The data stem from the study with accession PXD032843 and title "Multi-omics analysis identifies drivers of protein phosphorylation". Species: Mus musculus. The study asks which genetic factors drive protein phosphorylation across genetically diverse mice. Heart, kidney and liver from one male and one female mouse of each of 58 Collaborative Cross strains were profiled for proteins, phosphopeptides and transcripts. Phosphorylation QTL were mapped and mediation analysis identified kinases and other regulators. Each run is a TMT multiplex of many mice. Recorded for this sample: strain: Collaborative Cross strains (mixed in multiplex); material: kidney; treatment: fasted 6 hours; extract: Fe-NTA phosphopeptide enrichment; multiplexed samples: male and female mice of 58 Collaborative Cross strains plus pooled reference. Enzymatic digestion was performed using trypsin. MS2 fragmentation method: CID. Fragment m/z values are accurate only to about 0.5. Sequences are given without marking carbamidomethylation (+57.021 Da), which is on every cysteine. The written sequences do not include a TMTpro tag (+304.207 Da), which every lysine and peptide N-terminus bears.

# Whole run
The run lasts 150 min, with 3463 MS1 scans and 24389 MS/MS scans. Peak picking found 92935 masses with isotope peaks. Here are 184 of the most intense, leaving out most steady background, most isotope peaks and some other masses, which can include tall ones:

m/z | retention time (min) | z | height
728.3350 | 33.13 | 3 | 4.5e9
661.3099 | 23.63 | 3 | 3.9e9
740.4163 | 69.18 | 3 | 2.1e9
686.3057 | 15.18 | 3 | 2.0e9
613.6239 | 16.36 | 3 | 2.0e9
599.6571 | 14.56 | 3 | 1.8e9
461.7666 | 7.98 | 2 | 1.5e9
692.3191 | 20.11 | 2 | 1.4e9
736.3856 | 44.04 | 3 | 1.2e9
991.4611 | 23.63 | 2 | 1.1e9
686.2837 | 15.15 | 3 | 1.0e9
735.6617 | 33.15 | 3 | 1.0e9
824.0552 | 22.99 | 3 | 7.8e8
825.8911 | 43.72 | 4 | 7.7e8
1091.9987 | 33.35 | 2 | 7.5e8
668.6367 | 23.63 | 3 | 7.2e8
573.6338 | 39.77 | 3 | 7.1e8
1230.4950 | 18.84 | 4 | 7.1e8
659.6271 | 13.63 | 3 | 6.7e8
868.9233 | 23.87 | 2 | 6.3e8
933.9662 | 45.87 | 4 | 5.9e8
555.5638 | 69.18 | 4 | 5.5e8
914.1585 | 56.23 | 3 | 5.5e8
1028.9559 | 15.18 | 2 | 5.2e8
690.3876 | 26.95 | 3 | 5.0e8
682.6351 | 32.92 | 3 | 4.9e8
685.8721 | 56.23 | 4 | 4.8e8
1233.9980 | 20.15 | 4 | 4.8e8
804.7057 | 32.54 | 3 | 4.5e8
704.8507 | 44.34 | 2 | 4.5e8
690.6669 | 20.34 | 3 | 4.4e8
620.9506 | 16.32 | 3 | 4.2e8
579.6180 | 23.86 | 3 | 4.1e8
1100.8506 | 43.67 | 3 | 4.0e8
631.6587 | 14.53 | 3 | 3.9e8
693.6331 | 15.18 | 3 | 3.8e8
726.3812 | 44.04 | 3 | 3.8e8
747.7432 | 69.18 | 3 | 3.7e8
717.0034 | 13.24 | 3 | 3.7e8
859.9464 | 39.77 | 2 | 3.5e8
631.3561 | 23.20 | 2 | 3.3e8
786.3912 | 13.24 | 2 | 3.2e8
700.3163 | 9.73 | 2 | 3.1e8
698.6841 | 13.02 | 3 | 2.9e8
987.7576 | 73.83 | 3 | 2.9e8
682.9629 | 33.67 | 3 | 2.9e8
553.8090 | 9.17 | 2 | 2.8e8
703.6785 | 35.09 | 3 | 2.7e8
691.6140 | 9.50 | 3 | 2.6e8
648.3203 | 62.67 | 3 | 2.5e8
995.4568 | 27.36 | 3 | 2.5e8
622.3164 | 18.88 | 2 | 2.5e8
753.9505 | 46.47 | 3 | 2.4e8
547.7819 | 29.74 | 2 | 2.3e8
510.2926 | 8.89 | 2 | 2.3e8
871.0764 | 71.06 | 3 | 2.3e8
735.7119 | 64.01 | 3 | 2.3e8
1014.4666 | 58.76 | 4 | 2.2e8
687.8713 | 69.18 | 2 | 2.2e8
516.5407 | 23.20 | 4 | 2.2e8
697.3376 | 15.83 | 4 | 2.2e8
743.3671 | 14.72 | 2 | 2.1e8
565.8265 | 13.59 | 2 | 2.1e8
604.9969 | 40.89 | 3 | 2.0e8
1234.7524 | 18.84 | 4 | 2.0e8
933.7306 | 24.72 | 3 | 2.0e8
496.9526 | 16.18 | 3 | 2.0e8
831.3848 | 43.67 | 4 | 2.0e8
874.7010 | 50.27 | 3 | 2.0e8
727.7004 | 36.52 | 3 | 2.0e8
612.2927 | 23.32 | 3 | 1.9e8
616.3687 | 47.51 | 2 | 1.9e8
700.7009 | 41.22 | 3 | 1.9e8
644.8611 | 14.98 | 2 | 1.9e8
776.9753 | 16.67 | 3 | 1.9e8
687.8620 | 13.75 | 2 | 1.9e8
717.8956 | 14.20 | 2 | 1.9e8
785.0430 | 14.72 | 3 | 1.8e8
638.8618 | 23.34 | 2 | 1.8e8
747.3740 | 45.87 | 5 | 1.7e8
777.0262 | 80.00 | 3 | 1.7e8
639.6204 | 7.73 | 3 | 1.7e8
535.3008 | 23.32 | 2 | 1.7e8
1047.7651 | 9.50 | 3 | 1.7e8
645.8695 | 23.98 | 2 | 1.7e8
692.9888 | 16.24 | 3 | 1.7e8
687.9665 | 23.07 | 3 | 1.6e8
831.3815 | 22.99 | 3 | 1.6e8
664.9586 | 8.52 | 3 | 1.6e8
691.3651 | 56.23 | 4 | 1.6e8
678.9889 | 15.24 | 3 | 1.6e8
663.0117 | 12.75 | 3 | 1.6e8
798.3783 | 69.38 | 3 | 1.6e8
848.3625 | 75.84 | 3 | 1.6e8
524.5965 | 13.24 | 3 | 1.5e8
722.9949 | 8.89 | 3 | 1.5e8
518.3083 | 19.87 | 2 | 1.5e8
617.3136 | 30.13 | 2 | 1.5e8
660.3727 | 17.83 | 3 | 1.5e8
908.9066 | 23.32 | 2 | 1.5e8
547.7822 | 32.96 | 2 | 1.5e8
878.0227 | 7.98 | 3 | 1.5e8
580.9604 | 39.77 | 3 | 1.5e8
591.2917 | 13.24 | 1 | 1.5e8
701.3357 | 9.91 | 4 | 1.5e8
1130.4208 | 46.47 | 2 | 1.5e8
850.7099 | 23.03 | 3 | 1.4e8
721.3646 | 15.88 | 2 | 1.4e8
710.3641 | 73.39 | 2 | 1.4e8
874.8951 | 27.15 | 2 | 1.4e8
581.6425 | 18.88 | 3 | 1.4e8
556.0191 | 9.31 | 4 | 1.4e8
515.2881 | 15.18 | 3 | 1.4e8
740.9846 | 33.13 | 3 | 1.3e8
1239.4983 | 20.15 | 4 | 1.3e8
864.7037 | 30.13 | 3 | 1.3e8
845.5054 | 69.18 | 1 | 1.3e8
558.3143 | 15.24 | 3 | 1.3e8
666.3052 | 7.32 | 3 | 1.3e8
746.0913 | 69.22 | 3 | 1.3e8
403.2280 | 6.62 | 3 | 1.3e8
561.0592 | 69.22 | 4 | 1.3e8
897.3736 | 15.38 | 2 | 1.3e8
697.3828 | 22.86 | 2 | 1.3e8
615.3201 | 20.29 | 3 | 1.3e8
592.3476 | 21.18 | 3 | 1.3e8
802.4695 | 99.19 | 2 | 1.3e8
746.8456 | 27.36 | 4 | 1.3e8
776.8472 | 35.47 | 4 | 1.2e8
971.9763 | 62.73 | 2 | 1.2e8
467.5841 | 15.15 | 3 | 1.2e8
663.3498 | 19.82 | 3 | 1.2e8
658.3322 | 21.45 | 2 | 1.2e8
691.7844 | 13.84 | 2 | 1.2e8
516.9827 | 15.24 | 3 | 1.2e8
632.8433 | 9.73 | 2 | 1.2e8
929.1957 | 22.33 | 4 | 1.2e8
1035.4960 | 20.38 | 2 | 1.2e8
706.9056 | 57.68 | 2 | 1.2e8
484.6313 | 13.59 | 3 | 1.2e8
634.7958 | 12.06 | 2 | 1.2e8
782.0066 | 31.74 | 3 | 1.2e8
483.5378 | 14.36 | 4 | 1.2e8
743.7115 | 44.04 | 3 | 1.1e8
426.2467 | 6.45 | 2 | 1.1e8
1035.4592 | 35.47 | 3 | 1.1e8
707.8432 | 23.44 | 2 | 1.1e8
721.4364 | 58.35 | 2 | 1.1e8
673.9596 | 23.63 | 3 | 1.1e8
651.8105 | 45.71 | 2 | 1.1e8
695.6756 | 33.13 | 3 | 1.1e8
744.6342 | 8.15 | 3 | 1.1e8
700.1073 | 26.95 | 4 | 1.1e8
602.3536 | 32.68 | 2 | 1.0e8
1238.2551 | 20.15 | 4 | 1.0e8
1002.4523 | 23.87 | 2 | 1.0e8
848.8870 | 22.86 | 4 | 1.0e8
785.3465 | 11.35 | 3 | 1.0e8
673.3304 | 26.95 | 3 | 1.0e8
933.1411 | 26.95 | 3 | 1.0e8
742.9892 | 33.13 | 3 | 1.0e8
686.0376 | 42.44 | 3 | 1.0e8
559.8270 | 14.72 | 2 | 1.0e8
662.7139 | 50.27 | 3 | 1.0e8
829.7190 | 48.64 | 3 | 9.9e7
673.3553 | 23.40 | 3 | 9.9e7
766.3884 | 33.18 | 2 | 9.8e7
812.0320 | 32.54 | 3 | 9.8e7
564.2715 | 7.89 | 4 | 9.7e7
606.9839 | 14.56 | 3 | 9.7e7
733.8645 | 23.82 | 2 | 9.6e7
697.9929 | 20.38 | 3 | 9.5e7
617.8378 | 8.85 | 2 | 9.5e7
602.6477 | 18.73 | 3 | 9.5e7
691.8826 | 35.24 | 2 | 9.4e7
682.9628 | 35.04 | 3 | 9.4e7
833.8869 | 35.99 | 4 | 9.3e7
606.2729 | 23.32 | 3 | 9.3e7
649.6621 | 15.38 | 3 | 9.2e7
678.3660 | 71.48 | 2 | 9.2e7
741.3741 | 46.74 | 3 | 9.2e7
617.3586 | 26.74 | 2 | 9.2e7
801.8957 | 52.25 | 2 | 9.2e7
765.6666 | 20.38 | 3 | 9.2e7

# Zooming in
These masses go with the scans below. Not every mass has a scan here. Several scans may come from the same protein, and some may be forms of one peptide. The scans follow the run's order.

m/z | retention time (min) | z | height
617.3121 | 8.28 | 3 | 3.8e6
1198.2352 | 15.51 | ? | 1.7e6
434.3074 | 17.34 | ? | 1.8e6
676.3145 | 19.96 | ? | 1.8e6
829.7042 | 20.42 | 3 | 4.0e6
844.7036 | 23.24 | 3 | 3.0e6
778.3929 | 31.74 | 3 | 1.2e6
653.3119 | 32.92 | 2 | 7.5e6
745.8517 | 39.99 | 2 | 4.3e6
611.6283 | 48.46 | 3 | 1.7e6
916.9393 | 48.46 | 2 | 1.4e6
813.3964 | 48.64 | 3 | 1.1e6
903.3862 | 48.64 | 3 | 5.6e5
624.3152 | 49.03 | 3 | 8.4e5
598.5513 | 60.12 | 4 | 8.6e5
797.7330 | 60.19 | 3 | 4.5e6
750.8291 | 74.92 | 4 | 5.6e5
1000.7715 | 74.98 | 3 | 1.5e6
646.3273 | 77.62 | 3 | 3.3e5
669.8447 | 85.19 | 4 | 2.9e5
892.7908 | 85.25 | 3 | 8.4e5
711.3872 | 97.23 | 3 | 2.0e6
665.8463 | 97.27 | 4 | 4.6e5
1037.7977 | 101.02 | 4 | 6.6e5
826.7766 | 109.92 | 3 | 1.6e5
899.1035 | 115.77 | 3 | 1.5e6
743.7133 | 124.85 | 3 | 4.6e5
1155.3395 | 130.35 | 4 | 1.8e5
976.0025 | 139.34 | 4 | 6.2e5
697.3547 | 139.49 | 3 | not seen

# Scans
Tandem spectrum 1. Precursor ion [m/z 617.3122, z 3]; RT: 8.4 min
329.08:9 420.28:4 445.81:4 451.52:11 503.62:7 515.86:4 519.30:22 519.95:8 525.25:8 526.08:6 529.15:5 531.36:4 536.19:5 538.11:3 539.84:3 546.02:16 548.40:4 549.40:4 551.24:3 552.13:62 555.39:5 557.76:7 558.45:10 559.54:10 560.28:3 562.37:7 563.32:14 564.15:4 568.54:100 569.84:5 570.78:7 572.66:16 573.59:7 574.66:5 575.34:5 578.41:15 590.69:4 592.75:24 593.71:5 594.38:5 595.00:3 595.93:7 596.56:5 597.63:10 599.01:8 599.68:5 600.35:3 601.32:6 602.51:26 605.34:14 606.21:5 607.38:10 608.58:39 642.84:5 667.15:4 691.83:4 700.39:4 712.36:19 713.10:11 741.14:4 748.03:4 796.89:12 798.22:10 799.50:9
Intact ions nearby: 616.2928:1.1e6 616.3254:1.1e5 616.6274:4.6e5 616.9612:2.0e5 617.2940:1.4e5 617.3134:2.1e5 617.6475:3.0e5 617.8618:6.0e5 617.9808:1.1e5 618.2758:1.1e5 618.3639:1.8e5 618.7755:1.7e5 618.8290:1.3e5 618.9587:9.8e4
What it could be: unidentified

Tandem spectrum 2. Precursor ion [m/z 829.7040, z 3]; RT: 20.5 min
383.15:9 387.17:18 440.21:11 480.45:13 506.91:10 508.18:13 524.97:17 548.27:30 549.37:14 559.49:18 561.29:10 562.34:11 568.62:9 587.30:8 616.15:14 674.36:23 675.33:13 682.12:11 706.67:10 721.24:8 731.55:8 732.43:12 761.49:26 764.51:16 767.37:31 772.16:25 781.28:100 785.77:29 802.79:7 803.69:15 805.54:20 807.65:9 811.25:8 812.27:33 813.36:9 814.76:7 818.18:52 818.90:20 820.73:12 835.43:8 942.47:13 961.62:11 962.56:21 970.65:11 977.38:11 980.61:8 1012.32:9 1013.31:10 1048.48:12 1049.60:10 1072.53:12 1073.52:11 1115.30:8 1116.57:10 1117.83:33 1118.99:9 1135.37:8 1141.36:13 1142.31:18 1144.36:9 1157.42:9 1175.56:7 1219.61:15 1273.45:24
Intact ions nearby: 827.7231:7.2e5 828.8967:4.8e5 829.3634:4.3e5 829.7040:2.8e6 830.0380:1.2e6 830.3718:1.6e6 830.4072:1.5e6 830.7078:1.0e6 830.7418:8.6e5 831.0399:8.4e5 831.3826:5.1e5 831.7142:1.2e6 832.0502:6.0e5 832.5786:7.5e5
What it could be: {"AQGLSSEASIESNEDS[+79.9663]DHAR": "high, 85%", "AQGLSSEASIES[+79.9663]NEDSDHAR": "very low, 5%", "AQGLSSEAS[+79.9663]IESNEDSDHAR": "very low, 5%"}
Source protein: Ankyrin repeat and SAM domain-containing protein 3 (Anks3, Q9CZK6)
Marked peaks, assuming the first: 383.15 y(3), 561.29 b(3), 674.36 b(4), 675.33 b(4) 13C, 761.49 b(5), 781.28 b(13)-H2O²⁺, 811.25 y(7)-H3PO4, 814.76 y(15)-H3PO4²⁺, 977.38 b(7), 1012.32 y(9)-H3PO4, 1048.48 b(8), 1072.53 b(18)-H3PO4²⁺, 1135.37 b(9)

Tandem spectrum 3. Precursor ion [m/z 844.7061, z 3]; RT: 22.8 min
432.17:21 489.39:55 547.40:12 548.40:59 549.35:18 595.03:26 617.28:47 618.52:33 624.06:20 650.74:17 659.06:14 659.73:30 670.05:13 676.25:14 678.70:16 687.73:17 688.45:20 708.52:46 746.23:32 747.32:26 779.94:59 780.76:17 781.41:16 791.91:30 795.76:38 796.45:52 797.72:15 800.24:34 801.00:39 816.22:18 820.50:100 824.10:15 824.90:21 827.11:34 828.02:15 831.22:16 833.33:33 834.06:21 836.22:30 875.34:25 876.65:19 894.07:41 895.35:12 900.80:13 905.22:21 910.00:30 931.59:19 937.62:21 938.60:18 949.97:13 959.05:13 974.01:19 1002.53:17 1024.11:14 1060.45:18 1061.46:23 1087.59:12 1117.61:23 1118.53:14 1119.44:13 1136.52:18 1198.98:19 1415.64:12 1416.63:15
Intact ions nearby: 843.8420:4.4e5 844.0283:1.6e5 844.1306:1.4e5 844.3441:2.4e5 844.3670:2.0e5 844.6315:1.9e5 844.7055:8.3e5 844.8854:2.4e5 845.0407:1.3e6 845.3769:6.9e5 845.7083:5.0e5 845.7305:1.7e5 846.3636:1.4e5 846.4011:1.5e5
What it could be: {"IEEEGS[+79.9663]EQEGGQEEGAGGLSR": "very high, 99%"}
Source protein: KN motif and ankyrin repeat domain-containing protein 4 (Kank4, Q6P9J5)
Marked peaks: 432.17 y(4), 489.39 y(5), 547.40 b(2), 617.28 y(7), 624.06 y(13)²⁺, 676.25 b(3), 687.73 y(14)²⁺ or b(10)-H3PO4²⁺, 746.23 y(8), 820.50 b(12)-H2O²⁺, 836.22 y(16)²⁺, 875.34 y(9), 894.07 b(13)²⁺, 1060.45 y(11) or b(7)-H3PO4, 1117.61 y(12), 1118.53 y(12) 13C, 1415.64 b(9)

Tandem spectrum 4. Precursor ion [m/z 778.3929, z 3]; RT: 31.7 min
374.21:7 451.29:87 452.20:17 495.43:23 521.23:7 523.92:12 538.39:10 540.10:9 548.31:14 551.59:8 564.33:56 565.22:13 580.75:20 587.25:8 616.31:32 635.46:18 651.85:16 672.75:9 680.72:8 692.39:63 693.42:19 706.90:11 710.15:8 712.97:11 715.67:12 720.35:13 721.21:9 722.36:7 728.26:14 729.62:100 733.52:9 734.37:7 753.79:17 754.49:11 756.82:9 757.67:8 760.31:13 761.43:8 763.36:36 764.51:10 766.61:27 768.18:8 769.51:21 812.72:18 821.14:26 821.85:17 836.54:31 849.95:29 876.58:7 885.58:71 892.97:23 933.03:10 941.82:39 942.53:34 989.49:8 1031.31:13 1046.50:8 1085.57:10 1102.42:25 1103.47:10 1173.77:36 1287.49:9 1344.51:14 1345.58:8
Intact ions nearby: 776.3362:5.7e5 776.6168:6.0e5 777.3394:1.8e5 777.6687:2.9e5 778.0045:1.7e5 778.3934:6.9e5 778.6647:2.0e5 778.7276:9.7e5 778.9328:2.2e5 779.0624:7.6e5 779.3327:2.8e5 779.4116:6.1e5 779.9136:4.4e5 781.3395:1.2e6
What it could be: {"SES[+79.9663]SQGAAAGGGPEAGALK": "low, 50%", "SESS[+79.9663]QGAAAGGGPEAGALK": "low, 45%"}
Source protein: Mitogen-activated protein kinase kinase kinase 15 (Map3k15, A2AQW0)
Marked peaks, assuming the first: 451.29 y(1), 452.20 y(1) 13C, 495.43 y(7)²⁺, 521.23 b(2), 523.92 y(8)²⁺, 538.39 b(9)-H3PO4²⁺, 564.33 y(2), 565.22 y(2) 13C, 580.75 y(10)²⁺, 587.25 b(9)²⁺, 616.31 y(11)²⁺, 635.46 y(3), 651.85 y(12)²⁺, 672.75 b(12)²⁺ or b(13)-H3PO4²⁺, 692.39 y(4), 693.42 y(4) 13C, 706.90 y(14)-H2O²⁺, 763.36 y(5), 764.51 y(5) 13C, 821.85 b(15)²⁺, 836.54 b(17)-H3PO4²⁺, 849.95 b(16)²⁺, 876.58 b(17)-H2O²⁺, 885.58 b(17)²⁺, 892.97 b(18)-H3PO4²⁺, 933.03 b(18)-H2O²⁺, 941.82 b(18)²⁺, 989.49 y(7), 1031.31 b(7), 1046.50 y(8), 1102.42 b(8), 1103.47 b(8) 13C, 1287.49 b(11), 1344.51 b(12), 1345.58 b(12) 13C

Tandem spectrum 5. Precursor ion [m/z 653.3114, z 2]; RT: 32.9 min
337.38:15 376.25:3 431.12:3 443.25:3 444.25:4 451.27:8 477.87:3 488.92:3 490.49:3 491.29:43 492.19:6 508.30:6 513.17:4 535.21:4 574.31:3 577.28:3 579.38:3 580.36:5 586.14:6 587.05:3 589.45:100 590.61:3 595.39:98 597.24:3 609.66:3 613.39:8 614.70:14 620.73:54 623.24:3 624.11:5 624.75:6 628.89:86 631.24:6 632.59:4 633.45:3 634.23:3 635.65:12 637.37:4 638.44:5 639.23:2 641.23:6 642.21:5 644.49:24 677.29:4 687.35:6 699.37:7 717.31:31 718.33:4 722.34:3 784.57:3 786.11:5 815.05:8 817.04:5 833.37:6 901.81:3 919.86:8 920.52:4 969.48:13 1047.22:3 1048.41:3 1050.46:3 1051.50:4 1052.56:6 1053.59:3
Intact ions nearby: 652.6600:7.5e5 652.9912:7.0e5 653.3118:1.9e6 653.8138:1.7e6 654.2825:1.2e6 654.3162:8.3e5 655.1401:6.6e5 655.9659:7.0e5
What it could be: {"ADWSS[+79.9663]LSR": "low, 55%", "ADWSSLS[+79.9663]R": "very low, 20%", "ADWS[+79.9663]SLSR": "very low, 15%"}
Source protein: Cytochrome c oxidase subunit 4 isoform 1, mitochondrial (Cox4i1, P19783)
Marked peaks, assuming the first: 491.29 b(2), 492.19 b(2) 13C, 628.89 y(5), 717.31 y(6)-H3PO4, 718.33 y(6)-H3PO4 13C, 815.05 y(6), 833.37 b(5)-H3PO4

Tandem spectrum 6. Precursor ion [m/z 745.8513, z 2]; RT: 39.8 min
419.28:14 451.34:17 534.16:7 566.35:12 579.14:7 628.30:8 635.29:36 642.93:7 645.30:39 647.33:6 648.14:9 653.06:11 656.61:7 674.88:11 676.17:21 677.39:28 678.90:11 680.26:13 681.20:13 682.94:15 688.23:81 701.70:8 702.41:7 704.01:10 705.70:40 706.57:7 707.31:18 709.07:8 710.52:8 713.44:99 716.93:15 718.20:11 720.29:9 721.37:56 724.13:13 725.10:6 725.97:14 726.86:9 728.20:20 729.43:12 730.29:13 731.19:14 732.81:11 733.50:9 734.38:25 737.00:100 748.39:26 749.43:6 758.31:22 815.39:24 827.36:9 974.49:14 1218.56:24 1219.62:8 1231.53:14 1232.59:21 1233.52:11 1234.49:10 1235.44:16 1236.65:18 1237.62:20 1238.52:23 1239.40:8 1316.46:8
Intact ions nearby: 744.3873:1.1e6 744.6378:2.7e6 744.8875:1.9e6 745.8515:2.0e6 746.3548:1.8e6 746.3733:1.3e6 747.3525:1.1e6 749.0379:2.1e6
What it could be: {"NFS[+79.9663]LPNSGDR": "very high, 98%"}
Source protein: KN motif and ankyrin repeat domain-containing protein 4 (Kank4, Q6P9J5)
Marked peaks: 419.28 b(1), 566.35 b(2), 628.30 y(6)-NH3, 635.29 b(3)-H3PO4, 645.30 y(6), 733.50 b(3), 737.00 precursor-H2O²⁺, 748.39 b(4)-H3PO4, 749.43 b(4)-H3PO4 13C, 758.31 y(7), 827.36 y(8)-H3PO4, 974.49 y(9)-H3PO4, 1218.56 b(9)-H3PO4, 1219.62 b(9)-H3PO4 13C, 1316.46 b(9)

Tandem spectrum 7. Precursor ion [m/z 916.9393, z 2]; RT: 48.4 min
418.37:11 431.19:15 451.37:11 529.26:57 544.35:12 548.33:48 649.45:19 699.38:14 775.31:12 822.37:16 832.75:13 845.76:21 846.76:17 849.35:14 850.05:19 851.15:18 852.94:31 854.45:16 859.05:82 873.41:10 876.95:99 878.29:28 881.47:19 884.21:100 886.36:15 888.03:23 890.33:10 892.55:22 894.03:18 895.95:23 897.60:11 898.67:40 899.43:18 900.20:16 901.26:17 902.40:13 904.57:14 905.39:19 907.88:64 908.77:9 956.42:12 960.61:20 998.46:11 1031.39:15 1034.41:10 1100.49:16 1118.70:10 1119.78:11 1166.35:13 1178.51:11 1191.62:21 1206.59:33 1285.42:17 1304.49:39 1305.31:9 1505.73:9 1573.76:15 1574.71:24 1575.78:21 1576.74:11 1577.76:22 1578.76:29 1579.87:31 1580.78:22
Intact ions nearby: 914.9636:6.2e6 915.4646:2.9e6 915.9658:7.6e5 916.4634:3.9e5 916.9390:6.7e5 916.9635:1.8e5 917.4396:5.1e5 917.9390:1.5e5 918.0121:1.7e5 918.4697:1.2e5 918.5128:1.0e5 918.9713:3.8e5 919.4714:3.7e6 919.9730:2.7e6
What it could be: {"GS[+79.9663]LCATCGLPVTGR": "very high, 99%"}
Source protein: Transforming growth factor beta-1-induced transcript 1 protein (Tgfb1i1, Q62219)
Marked peaks: 431.19 b(2)-H3PO4, 529.26 y(5) or b(2), 544.35 b(3)-H3PO4, 699.38 y(7), 775.31 b(5)-H3PO4, 873.41 b(5), 907.88 precursor-H2O²⁺, 956.42 b(6)-H2O, 960.61 y(9), 1031.39 y(10), 1191.62 y(11) or b(8), 1206.59 b(9)-H3PO4, 1304.49 y(12) or b(9)

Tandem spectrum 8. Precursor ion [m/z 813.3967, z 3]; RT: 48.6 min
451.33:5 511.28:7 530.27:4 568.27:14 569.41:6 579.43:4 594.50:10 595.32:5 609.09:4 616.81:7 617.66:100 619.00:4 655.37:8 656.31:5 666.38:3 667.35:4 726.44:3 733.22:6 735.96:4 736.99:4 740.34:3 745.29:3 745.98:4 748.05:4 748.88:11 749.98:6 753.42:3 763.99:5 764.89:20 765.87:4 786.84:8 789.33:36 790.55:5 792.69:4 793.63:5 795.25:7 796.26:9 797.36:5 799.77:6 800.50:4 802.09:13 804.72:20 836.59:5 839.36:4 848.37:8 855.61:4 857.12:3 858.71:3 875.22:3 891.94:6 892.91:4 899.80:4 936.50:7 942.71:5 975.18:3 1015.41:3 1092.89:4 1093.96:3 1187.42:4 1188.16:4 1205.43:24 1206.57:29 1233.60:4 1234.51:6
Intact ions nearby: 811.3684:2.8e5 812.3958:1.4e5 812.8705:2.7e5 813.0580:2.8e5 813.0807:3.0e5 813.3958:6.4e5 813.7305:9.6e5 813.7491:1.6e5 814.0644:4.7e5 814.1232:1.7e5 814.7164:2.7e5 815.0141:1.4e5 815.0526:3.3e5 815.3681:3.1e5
What it could be: {"GS[+79.9663]SETETEPPVTLASGPAPAR": "low, 40%", "GSS[+79.9663]ETETEPPVTLASGPAPAR": "low, 40%", "GSSET[+79.9663]ETEPPVTLASGPAPAR": "very low, 5%"}
Source protein: Steroid hormone receptor ERR1 (Esrra, O08580)
Marked peaks, assuming the first: 568.27 y(6), 569.41 y(6) 13C, 617.66 y(13)²⁺, 655.37 y(7), 726.44 y(8), 745.29 b(4), 839.36 y(9), 848.37 b(13)-H2O²⁺ or b(13)-NH3²⁺, 1187.42 b(8)-H2O, 1205.43 b(8), 1233.60 y(13)

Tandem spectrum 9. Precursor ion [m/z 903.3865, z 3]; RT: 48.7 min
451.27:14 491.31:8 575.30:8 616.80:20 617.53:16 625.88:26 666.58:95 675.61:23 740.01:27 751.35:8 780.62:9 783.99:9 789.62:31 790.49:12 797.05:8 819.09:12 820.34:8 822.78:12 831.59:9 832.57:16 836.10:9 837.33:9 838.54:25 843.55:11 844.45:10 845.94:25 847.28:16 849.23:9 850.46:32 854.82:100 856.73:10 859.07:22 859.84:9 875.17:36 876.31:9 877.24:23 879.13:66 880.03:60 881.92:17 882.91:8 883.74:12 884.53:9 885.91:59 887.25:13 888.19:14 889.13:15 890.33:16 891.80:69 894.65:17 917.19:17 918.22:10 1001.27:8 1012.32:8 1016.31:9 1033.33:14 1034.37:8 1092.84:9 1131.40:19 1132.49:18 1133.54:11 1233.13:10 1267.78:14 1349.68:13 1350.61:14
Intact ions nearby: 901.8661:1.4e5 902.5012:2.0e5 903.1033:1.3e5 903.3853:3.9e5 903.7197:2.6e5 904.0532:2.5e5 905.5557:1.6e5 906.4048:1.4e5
What it could be: {"AEAAEEDETVEVDVS[+79.9663]DEEMAR": "high, 90%"}
Source protein: M-phase phosphoprotein 6 (Mphosph6, Q9D1Q1)
Marked peaks: 666.58 b(10)-H2O²⁺, 675.61 b(10)²⁺, 740.01 b(11)²⁺, 780.62 y(13)²⁺ or b(12)-H2O²⁺, 789.62 b(12)²⁺, 847.28 b(13)²⁺, 917.19 y(7), 918.22 y(7) 13C, 1016.31 y(8), 1033.33 y(9)-H3PO4, 1034.37 y(9)-H3PO4 13C, 1131.40 y(9), 1267.78 b(20)²⁺, 1349.68 b(10), 1350.61 b(10) 13C

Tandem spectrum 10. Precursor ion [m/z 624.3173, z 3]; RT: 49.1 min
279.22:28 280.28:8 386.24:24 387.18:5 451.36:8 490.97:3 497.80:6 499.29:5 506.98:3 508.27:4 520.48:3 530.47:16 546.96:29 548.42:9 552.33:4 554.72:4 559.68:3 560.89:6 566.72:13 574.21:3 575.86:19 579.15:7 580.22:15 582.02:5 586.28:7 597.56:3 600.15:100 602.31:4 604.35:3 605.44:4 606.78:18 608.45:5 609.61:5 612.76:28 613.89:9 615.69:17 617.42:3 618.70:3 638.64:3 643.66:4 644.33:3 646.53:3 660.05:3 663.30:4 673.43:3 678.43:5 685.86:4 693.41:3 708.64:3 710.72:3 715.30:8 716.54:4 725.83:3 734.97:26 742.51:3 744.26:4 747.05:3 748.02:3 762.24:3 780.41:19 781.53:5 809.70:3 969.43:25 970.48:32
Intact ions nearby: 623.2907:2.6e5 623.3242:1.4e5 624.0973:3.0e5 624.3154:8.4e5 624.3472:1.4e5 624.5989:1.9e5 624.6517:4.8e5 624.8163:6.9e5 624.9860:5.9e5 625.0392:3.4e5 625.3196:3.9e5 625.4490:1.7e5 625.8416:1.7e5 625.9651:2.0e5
What it could be: {"IGMGDSPHGS[+79.9663]PK": "low, 60%", "IGMGDS[+79.9663]PHGSPK": "very low, 5%"}
Source protein: Gene model 597, (NCBI) (Spata31e5, B9EKN1), if the peptide is right
Marked peaks, assuming the first: 451.36 y(1), 530.47 y(2)-H2O, 548.42 y(2), 617.42 y(3)-H3PO4, 663.30 b(4), 715.30 y(3)

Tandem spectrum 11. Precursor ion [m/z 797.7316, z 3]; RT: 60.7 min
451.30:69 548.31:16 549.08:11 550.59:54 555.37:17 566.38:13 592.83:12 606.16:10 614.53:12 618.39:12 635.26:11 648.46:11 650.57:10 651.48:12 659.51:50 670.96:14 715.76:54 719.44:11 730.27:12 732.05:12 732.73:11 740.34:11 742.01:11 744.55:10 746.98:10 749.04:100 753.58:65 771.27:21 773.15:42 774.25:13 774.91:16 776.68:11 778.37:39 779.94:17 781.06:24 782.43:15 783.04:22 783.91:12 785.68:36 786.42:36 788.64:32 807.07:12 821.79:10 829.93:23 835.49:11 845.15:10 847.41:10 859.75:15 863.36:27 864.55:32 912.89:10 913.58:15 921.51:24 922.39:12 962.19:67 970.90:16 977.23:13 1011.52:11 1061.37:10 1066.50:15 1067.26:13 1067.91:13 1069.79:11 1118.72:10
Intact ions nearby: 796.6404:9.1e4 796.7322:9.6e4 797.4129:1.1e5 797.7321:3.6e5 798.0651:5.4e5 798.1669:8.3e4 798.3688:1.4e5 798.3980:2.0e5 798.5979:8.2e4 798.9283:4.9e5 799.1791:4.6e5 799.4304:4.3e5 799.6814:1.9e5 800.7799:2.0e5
What it could be: {"LSIMTSENHLNNS[+79.9663]DK": "very high, 99%"}
Source protein: Fermitin family homolog 2 (Fermt2, Q8CIB5)
Marked peaks: 451.30 y(1), 548.31 y(2)-H2O or y(11)³⁺, 566.38 y(2), 606.16 y(7)²⁺, 618.39 b(3), 635.26 y(3)-H3PO4, 659.51 b(9)²⁺, 715.76 b(10)²⁺, 771.27 y(10)²⁺, 773.15 b(11)²⁺, 821.79 y(11)²⁺, 829.93 b(12)²⁺, 847.41 y(4), 863.36 y(5)-H3PO4, 864.55 b(13)-H3PO4²⁺, 913.58 b(13)²⁺, 970.90 b(14)²⁺, 1066.50 b(7)

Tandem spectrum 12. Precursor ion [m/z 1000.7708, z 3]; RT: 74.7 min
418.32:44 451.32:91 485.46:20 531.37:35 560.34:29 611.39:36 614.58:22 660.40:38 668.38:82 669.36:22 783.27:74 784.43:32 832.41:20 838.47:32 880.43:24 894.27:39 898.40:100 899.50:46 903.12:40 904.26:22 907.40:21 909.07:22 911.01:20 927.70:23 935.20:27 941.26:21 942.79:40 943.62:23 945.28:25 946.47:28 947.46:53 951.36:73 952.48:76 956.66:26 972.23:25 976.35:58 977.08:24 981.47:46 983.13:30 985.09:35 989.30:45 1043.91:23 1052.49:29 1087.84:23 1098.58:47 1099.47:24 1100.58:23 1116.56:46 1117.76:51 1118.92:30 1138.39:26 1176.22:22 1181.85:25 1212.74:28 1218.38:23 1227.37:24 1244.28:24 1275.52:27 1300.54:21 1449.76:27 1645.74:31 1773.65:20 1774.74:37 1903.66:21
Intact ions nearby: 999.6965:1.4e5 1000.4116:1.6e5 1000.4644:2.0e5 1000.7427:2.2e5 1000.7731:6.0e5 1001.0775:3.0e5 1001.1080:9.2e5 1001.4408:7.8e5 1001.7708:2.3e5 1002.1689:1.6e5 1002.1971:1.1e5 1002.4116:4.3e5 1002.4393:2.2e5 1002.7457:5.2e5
What it could be: {"ILEGDNGLDS[+79.9663]DMEEEADDGCK": "very high, 99%"}
Source protein: Caspase activity and apoptosis inhibitor 1 (Caap1, Q8VDY9)
Marked peaks: 418.32 b(1), 451.32 y(1), 485.46 y(6)²⁺, 531.37 b(2), 611.39 y(2), 660.40 b(3), 668.38 y(3), 669.36 y(3) 13C, 783.27 y(4), 784.43 y(4) 13C, 832.41 b(5), 838.47 b(13)-H3PO4²⁺, 880.43 y(5)-H2O, 898.40 y(5), 899.50 y(5) 13C, 903.12 b(14)-H3PO4²⁺, 942.79 y(13)²⁺, 946.47 b(6), 1098.58 y(7), 1099.47 y(7) 13C, 1116.56 b(8), 1275.52 b(20)²⁺, 1773.65 b(13)

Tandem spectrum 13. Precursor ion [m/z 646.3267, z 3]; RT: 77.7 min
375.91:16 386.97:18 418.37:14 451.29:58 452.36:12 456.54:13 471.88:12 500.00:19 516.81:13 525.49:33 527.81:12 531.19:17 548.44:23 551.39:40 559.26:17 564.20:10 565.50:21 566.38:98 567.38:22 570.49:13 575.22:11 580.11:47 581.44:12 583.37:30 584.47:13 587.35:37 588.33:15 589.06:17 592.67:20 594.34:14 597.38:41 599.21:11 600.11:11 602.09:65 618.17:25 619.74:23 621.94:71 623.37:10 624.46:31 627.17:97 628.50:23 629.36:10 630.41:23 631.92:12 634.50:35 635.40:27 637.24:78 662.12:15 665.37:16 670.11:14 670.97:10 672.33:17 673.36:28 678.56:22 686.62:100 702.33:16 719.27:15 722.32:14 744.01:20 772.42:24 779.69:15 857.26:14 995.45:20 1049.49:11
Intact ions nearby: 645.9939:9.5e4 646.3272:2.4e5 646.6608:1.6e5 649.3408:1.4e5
What it could be: {"SFT[+79.9663]FGAYGGVDK": "moderate, 65%", "S[+79.9663]FTFGAYGGVDK": "very low, 25%"}
Source protein: Isoform 2 of Rap1 GTPase-activating protein 1 (Rap1gap, A2ALS5-2)
Marked peaks, assuming the first: 451.29 y(1), 452.36 y(1) 13C, 471.88 y(6)²⁺, 559.26 b(8)-H3PO4²⁺, 566.38 y(2), 567.38 y(2) 13C, 580.11 b(7)²⁺, 637.24 b(9)²⁺ or b(10)-H3PO4²⁺, 665.37 y(3), 686.62 b(10)²⁺, 702.33 b(3)-H2O, 722.32 y(4), 744.01 b(11)²⁺, 995.45 b(6)

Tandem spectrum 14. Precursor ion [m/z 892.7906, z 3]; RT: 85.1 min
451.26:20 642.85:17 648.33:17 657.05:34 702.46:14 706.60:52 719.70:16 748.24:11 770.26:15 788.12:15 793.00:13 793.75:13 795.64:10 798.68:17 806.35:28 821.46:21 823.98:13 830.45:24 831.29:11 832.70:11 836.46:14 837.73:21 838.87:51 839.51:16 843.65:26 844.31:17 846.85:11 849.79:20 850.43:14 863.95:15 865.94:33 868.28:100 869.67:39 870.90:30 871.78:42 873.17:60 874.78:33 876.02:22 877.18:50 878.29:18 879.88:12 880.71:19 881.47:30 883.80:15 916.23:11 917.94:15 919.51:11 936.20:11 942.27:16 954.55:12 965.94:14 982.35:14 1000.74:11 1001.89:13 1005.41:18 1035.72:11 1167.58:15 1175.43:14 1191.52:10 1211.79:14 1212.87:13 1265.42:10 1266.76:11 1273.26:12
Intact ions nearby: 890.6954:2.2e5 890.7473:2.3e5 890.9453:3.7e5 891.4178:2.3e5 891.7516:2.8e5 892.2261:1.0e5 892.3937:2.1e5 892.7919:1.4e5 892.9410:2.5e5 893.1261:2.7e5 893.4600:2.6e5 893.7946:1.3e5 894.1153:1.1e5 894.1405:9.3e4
What it could be: {"DYPLPDVAHVTM[+15.9949]LSAS[+79.9663]QK": "high, 90%", "DYPLPDVAHVTM[+15.9949]LS[+79.9663]ASQK": "very low, 5%"}
Source protein: Cytochrome c oxidase subunit 4 isoform 1, mitochondrial (Cox4i1, P19783)
Marked peaks, assuming the first: 451.26 y(1), 657.05 b(9)²⁺, 706.60 b(10)²⁺, 830.45 b(12)²⁺, 836.46 y(12)²⁺, 919.51 y(6)-H3PO4, 965.94 b(15)²⁺, 1000.74 b(16)-H3PO4²⁺, 1005.41 b(6), 1167.58 y(8)-H3PO4, 1175.43 b(8), 1265.42 y(8)

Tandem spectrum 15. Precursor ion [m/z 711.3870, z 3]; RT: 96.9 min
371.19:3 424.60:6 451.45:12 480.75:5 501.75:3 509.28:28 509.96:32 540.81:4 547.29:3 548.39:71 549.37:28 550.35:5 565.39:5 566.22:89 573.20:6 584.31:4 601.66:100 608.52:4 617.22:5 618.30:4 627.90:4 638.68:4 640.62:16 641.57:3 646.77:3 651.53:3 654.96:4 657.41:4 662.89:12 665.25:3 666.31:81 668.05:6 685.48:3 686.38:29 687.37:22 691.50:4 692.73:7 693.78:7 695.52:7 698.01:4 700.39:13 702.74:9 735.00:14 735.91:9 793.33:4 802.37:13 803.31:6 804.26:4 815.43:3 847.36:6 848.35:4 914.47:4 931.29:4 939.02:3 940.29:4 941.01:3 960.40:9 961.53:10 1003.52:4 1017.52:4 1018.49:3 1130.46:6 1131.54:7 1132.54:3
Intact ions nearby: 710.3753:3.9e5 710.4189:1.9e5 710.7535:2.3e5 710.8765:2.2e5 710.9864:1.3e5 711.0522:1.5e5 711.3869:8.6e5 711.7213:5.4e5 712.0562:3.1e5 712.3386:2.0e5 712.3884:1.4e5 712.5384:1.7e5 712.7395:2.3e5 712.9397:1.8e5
What it could be: {"SVNEILGLAESS[+79.9663]PK": "low, 60%", "SVNEILGLAES[+79.9663]SPK": "low, 40%"}
Source protein: Caspase activity and apoptosis inhibitor 1 (Caap1, Q8VDY9)
Marked peaks, assuming the first: 451.45 y(1), 509.28 b(7)²⁺ or y(7)-H3PO4²⁺, 548.39 y(2), 549.37 y(2) 13C, 566.22 b(8)²⁺, 601.66 b(9)²⁺, 617.22 y(3)-H3PO4, 666.31 b(10)²⁺, 802.37 y(4), 803.31 y(4) 13C, 847.36 b(5), 848.35 b(5) 13C, 931.29 y(5), 960.40 b(6)

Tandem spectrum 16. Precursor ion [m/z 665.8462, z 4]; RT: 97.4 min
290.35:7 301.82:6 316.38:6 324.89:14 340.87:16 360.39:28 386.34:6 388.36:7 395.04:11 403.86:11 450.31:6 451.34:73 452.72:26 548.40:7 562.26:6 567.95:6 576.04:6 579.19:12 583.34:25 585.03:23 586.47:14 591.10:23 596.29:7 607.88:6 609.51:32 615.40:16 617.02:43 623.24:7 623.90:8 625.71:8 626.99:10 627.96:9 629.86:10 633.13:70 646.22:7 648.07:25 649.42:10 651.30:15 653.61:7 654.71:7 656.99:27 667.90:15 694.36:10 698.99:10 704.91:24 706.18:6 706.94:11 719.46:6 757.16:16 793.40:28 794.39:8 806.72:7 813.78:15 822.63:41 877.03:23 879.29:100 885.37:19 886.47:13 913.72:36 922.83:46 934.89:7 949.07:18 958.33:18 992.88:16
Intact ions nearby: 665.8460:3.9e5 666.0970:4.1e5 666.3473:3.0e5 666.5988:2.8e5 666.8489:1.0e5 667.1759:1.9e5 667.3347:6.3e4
Compared with scan 14, the neutral mass is about 15.99 Da lighter. Recurring here: that scan's b(9)²⁺ and y(1). Shifted by that mass, divided by the ion's charge: scan 14's b(12)²⁺ to 822.63, b(15)²⁺ to 958.33.
What it could be: {"DYPLPDVAHVTMLSAS[+79.9663]QK": "high, 90%", "DYPLPDVAHVTMLS[+79.9663]ASQK": "very low, 10%"}
Source protein: Cytochrome c oxidase subunit 4 isoform 1, mitochondrial (Cox4i1, P19783)
Marked peaks, assuming the first: 290.35 y(2)²⁺, 324.89 y(3)-H3PO4²⁺, 360.39 y(4)-H3PO4²⁺, 403.86 y(5)-H3PO4²⁺, 451.34 y(1), 452.72 y(5)²⁺, 579.19 y(2), 583.34 b(2), 648.07 b(9)-H2O²⁺, 656.99 b(9)²⁺, 694.36 y(10)-H3PO4²⁺, 719.46 y(4)-H3PO4, 757.16 b(11)²⁺, 793.40 b(4), 794.39 b(4) 13C, 822.63 b(12)²⁺, 879.29 b(13)²⁺, 913.72 b(14)-H2O²⁺, 922.83 b(14)²⁺, 949.07 b(15)-H2O²⁺, 958.33 b(15)²⁺

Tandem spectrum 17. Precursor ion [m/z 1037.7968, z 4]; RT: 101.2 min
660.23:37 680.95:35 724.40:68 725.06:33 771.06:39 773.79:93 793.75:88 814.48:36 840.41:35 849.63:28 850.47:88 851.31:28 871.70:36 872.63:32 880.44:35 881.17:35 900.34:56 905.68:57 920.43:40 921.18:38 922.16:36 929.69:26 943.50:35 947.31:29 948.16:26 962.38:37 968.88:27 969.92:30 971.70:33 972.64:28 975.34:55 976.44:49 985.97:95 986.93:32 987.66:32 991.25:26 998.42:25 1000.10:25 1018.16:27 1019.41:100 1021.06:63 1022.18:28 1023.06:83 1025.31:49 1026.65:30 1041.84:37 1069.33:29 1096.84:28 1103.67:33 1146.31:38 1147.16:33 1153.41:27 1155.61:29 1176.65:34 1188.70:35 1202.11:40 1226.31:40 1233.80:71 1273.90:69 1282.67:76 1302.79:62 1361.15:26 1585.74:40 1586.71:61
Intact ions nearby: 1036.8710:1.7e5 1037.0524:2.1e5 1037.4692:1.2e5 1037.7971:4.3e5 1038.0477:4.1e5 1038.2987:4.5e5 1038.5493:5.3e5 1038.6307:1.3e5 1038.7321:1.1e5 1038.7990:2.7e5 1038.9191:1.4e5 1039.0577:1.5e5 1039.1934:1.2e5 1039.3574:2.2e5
What it could be: {"KIS[+79.9663]LGTQEPSQPLPLGDLPQASVQGSELNYHR": "low, 50%", "KISLGT[+79.9663]QEPSQPLPLGDLPQASVQGSELNYHR": "very low, 35%"}
Source protein: KN motif and ankyrin repeat domain-containing protein 4 (Kank4, Q6P9J5)
Marked peaks, assuming the first: 724.40 b(8)-H3PO4²⁺, 850.47 b(2), 851.31 b(2) 13C, 880.44 b(11)-H3PO4²⁺, 929.69 b(11)²⁺, 975.34 y(8), 1103.67 y(9), 1146.31 y(21)²⁺, 1176.65 b(17)-H3PO4²⁺, 1282.67 b(18)²⁺, 1585.74 y(14)

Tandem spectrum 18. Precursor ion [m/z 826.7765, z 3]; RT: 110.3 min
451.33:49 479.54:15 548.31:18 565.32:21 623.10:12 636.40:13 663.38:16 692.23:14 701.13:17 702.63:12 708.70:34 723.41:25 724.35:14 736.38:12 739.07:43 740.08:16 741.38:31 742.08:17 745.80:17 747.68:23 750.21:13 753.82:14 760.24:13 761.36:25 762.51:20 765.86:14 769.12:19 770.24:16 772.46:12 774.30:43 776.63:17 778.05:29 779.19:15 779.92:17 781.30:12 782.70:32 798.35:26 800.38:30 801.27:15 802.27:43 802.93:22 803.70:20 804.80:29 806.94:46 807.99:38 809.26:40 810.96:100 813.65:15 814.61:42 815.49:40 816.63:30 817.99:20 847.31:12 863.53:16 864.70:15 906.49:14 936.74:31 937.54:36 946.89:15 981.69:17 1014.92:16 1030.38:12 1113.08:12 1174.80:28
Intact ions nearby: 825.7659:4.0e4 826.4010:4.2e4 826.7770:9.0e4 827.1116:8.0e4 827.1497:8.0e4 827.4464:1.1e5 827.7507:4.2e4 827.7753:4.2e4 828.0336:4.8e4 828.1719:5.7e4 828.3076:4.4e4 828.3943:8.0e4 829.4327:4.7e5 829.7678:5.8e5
What it could be: not identified

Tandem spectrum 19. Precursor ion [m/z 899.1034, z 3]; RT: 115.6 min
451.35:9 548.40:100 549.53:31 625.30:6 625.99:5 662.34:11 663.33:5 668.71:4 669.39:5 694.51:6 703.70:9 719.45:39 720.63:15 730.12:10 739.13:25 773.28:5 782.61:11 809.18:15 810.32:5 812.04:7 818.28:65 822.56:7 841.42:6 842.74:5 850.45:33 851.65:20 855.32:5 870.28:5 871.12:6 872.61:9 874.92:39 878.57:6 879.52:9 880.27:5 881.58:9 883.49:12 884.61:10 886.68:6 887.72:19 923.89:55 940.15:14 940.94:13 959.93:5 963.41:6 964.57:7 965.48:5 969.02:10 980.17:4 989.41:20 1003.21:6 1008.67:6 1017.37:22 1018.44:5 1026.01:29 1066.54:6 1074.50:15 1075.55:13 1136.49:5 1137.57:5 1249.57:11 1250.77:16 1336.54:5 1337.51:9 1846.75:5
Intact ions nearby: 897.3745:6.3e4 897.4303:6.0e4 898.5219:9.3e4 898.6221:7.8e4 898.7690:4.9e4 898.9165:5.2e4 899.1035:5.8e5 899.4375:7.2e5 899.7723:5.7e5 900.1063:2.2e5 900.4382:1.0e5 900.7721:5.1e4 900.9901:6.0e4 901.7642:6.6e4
What it could be: {"YFDSFGDLSS[+79.9663]ASAIMGNPK": "moderate, 65%", "YFDSFGDLSSAS[+79.9663]AIMGNPK": "very low, 30%", "YFDSFGDLS[+79.9663]SASAIMGNPK": "very low, 5%"}
Source protein: Hemoglobin subunit beta-2 (Hbb-b2, P02089) (or a close relative)
Marked peaks, assuming the first: 451.35 y(1), 548.40 y(2), 549.53 y(2) 13C, 625.30 b(8)²⁺, 662.34 y(3), 663.33 y(3) 13C, 668.71 b(9)²⁺, 703.70 b(10)-H3PO4²⁺, 719.45 y(4), 720.63 y(4) 13C, 739.13 b(11)-H3PO4²⁺, 782.61 b(12)-H3PO4²⁺, 818.28 b(13)-H3PO4²⁺, 822.56 b(12)-H2O²⁺, 850.45 y(5), 874.92 b(14)-H3PO4²⁺, 923.89 b(14)²⁺, 940.15 y(15)²⁺ or b(15)-H3PO4²⁺, 963.41 y(6), 964.57 b(5), 965.48 b(5) 13C, 989.41 b(15)²⁺, 1017.37 b(16)²⁺, 1074.50 b(17)²⁺ or b(18)-H3PO4²⁺, 1136.49 b(7), 1249.57 b(8), 1336.54 b(9)

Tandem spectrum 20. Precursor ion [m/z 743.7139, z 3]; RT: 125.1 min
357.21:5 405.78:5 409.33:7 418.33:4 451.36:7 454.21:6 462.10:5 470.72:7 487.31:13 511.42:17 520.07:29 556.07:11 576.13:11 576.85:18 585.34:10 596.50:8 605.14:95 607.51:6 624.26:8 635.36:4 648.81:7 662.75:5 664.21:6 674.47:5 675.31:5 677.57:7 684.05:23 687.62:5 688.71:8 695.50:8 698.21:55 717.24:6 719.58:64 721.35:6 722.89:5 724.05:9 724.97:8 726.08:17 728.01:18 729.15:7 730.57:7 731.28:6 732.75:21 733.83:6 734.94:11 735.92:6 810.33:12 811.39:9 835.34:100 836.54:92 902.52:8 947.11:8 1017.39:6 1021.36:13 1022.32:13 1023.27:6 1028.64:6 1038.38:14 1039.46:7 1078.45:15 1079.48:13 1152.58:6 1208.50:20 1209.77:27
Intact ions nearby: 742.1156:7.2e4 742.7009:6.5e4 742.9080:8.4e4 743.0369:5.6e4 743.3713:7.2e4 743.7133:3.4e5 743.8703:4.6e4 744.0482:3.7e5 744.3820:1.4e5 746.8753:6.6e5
What it could be: {"S[+79.9663]IPQLDLGWPDTIAYR": "high, 90%"}
Source protein: Protein FAM83G (Fam83g, Q5SWY7)
Marked peaks: 418.33 y(7)²⁺, 487.31 b(2)-H3PO4, 511.42 y(8)²⁺, 556.07 b(8)-H3PO4²⁺, 585.34 b(2), 596.50 y(10)²⁺, 605.14 b(8)²⁺, 648.81 b(9)-H3PO4²⁺, 664.21 b(3)-H2O, 688.71 b(9)-H2O²⁺, 698.21 b(9)²⁺, 721.35 y(6)-NH3, 810.33 b(4), 835.34 y(7), 1021.36 y(8), 1038.38 b(6), 1039.46 b(6) 13C, 1078.45 y(9), 1079.48 y(9) 13C, 1208.50 b(8)

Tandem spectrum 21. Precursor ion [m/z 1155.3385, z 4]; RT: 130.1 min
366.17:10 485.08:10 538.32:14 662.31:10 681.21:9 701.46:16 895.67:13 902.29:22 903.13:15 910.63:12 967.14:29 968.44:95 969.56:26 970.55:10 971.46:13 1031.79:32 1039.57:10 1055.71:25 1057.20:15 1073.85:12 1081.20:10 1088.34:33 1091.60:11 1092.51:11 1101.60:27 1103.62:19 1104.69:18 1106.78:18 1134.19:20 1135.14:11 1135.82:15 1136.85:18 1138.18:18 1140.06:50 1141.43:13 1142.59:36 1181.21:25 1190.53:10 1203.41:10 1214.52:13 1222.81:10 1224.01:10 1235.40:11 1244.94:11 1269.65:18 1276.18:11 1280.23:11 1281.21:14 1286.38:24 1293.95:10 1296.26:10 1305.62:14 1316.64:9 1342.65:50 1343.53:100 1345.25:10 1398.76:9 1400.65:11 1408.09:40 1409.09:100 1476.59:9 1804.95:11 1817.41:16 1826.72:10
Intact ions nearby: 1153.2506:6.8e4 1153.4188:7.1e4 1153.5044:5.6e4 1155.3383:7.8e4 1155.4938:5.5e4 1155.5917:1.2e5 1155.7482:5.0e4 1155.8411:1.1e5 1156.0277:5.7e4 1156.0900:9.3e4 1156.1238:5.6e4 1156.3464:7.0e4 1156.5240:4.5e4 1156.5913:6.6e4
What it could be: {"KLDDQS[+79.9663]EDEALELEGPLIMPGSGSIYSSPGLYSK": "high, 90%"}
Source protein: Fermitin family homolog 2 (Fermt2, Q8CIB5)
Marked peaks: 485.08 y(6)²⁺, 538.32 y(2), 701.46 y(3), 910.63 b(10)²⁺, 967.14 b(11)²⁺, 968.44 y(6), 969.56 y(6) 13C, 1031.79 b(12)²⁺, 1055.71 y(7), 1081.20 y(18)²⁺, 1088.34 b(13)²⁺, 1103.62 b(14)-H3PO4²⁺, 1142.59 y(8), 1222.81 y(21)²⁺, 1286.38 b(17)²⁺, 1293.95 b(18)-H3PO4²⁺, 1305.62 y(9), 1342.65 b(18)²⁺, 1343.53 y(23)²⁺, 1400.65 y(24)²⁺ or y(10)-H2O, 1408.09 b(19)²⁺ or b(20)-H3PO4²⁺

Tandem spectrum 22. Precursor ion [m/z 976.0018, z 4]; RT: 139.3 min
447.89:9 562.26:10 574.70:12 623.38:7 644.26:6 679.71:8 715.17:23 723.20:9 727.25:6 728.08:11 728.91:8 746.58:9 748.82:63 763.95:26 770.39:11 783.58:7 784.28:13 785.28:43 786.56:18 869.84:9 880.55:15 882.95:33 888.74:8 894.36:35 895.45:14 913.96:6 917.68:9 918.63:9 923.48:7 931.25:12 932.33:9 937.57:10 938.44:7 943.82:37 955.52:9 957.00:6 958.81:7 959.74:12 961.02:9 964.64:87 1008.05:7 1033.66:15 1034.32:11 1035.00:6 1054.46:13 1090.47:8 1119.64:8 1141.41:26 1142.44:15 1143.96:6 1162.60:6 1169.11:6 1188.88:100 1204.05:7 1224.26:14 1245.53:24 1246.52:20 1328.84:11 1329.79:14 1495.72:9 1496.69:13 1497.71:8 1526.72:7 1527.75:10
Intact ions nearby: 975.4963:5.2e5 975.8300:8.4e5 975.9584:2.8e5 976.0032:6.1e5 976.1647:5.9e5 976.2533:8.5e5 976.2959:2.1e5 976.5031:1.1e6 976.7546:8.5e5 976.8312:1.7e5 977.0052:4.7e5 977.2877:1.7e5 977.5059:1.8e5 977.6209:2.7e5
What it could be: {"QEPGS[+79.9663]PPPAPLAPVLPAFLAAPGTVSCPECGK": "high, 90%"}
Source protein: Zinc finger protein 444 (Zfp444, Q3TDV8)
Marked peaks: 447.89 y(5)²⁺, 562.26 b(2), 748.82 y(11)²⁺, 785.28 b(5)-H3PO4, 894.36 y(5), 895.45 y(5) 13C, 1033.66 y(17)²⁺, 1054.46 y(6), 1090.47 y(18)²⁺, 1141.41 y(7), 1142.44 y(7) 13C, 1204.05 b(21)²⁺, 1245.53 b(9), 1246.52 b(9) 13C, 1328.84 y(23)²⁺, 1495.72 y(11), 1526.72 b(12)

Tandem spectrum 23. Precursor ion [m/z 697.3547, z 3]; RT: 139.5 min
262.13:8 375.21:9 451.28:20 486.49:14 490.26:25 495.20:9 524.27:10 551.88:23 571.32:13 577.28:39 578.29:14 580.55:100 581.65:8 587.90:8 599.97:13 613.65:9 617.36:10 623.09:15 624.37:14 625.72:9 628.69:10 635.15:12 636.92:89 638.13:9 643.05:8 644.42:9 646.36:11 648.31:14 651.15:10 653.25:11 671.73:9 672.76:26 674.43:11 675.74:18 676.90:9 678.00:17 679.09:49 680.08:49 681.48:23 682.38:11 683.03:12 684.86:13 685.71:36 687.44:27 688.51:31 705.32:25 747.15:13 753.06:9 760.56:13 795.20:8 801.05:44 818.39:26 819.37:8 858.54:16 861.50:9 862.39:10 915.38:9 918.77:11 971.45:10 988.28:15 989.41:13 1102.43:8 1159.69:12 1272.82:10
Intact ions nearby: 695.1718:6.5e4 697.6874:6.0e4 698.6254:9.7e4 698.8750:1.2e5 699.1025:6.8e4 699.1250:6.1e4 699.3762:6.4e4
What it could be: {"GS[+79.9663]LDTMLGLLQSDLSR": "moderate, 70%", "GSLDT[+79.9663]MLGLLQSDLSR": "very low, 25%"}
Source protein: Transforming growth factor beta-1-induced transcript 1 protein (Tgfb1i1, Q62219)
Marked peaks, assuming the first: 262.13 y(2), 375.21 y(3), 490.26 y(4), 495.20 y(9)²⁺ or b(6)²⁺, 571.32 b(8)-H2O²⁺, 577.28 y(5), 578.29 y(5) 13C, 580.55 b(8)²⁺, 587.90 b(9)-H3PO4²⁺, 636.92 b(9)²⁺, 644.42 b(10)-H3PO4²⁺, 705.32 y(6), 801.05 b(12)²⁺, 818.39 y(7), 819.37 y(7) 13C, 858.54 b(13)²⁺, 971.45 b(6)-H2O or y(9)-NH3, 1102.43 b(7)

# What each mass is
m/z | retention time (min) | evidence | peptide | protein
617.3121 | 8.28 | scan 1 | not assigned | -
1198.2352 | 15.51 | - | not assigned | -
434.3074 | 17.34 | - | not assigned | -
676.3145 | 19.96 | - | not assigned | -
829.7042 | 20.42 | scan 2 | AQGLSSEASIESNEDS[+79.9663]DHAR (site uncertain) | Anks3
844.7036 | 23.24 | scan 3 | IEEEGS[+79.9663]EQEGGQEEGAGGLSR | Kank4
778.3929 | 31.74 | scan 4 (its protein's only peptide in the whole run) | SES[+79.9663]SQGAAAGGGPEAGALK (site uncertain) | Map3k15 (rests on one peptide)
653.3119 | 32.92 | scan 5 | ADWSS[+79.9663]LSR (site uncertain) | Cox4i1
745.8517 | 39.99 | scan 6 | NFS[+79.9663]LPNSGDR | Kank4
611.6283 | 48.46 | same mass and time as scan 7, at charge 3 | GS[+79.9663]LCATCGLPVTGR | Tgfb1i1
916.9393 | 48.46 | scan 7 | GS[+79.9663]LCATCGLPVTGR | Tgfb1i1
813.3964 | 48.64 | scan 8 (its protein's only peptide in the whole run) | GS[+79.9663]SETETEPPVTLASGPAPAR (site uncertain) | Esrra (rests on one peptide)
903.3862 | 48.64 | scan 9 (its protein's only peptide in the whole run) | AEAAEEDETVEVDVS[+79.9663]DEEMAR | Mphosph6 (rests on one peptide)
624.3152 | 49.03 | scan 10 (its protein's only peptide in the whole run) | IGMGDSPHGS[+79.9663]PK (uncertain) | Spata31e5, if the peptide is right (rests on one peptide)
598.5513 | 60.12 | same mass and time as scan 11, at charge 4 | LSIMTSENHLNNS[+79.9663]DK | Fermt2
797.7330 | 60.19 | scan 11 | LSIMTSENHLNNS[+79.9663]DK | Fermt2
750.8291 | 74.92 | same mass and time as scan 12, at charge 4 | ILEGDNGLDS[+79.9663]DMEEEADDGCK | Caap1
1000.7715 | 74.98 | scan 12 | ILEGDNGLDS[+79.9663]DMEEEADDGCK | Caap1
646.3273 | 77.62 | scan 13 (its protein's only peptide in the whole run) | SFT[+79.9663]FGAYGGVDK (site uncertain) | Rap1gap (rests on one peptide)
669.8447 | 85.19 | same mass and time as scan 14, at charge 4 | DYPLPDVAHVTM[+15.9949]LSAS[+79.9663]QK (site uncertain) | Cox4i1
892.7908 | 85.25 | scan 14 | DYPLPDVAHVTM[+15.9949]LSAS[+79.9663]QK (site uncertain) | Cox4i1
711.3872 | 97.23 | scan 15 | SVNEILGLAESS[+79.9663]PK (site uncertain) | Caap1
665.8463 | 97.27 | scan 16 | DYPLPDVAHVTMLSAS[+79.9663]QK (site uncertain) | Cox4i1
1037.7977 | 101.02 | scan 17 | KIS[+79.9663]LGTQEPSQPLPLGDLPQASVQGSELNYHR (site uncertain) | Kank4
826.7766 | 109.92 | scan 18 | not assigned | -
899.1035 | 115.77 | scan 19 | YFDSFGDLSS[+79.9663]ASAIMGNPK (site uncertain) | Hbb-b2 (or a close relative)
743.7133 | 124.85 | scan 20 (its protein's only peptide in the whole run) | S[+79.9663]IPQLDLGWPDTIAYR | Fam83g (rests on one peptide)
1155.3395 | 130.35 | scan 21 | KLDDQS[+79.9663]EDEALELEGPLIMPGSGSIYSSPGLYSK | Fermt2
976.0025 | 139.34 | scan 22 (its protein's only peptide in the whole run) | QEPGS[+79.9663]PPPAPLAPVLPAFLAAPGTVSCPECGK | Zfp444 (rests on one peptide)
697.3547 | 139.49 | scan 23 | GS[+79.9663]LDTMLGLLQSDLSR (site uncertain) | Tgfb1i1

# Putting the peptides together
- Scans 3, 6 and 17: 3 peptides of KN motif and ankyrin repeat domain-containing protein 4 (Kank4, Q6P9J5). These scans cover residues 72-81, 98-129 and 504-524 of its 1016 residues.
- Scans 5, 14 and 16: 2 peptides of Cytochrome c oxidase subunit 4 isoform 1, mitochondrial (Cox4i1, P19783). These scans cover residues 43-60 and 68-75 of its 169 residues.
- Scans 7 and 23: 2 peptides of Transforming growth factor beta-1-induced transcript 1 protein (Tgfb1i1, Q62219). These scans cover residues 202-217 and 402-415 of its 461 residues.
- Scans 11 and 21: 2 peptides of Fermitin family homolog 2 (Fermt2, Q8CIB5). These scans cover residues 154-187 and 327-341 of its 680 residues.
- Scans 12 and 15: 2 peptides of Caspase activity and apoptosis inhibitor 1 (Caap1, Q8VDY9). These scans cover residues 174-194 and 296-309 of its 356 residues.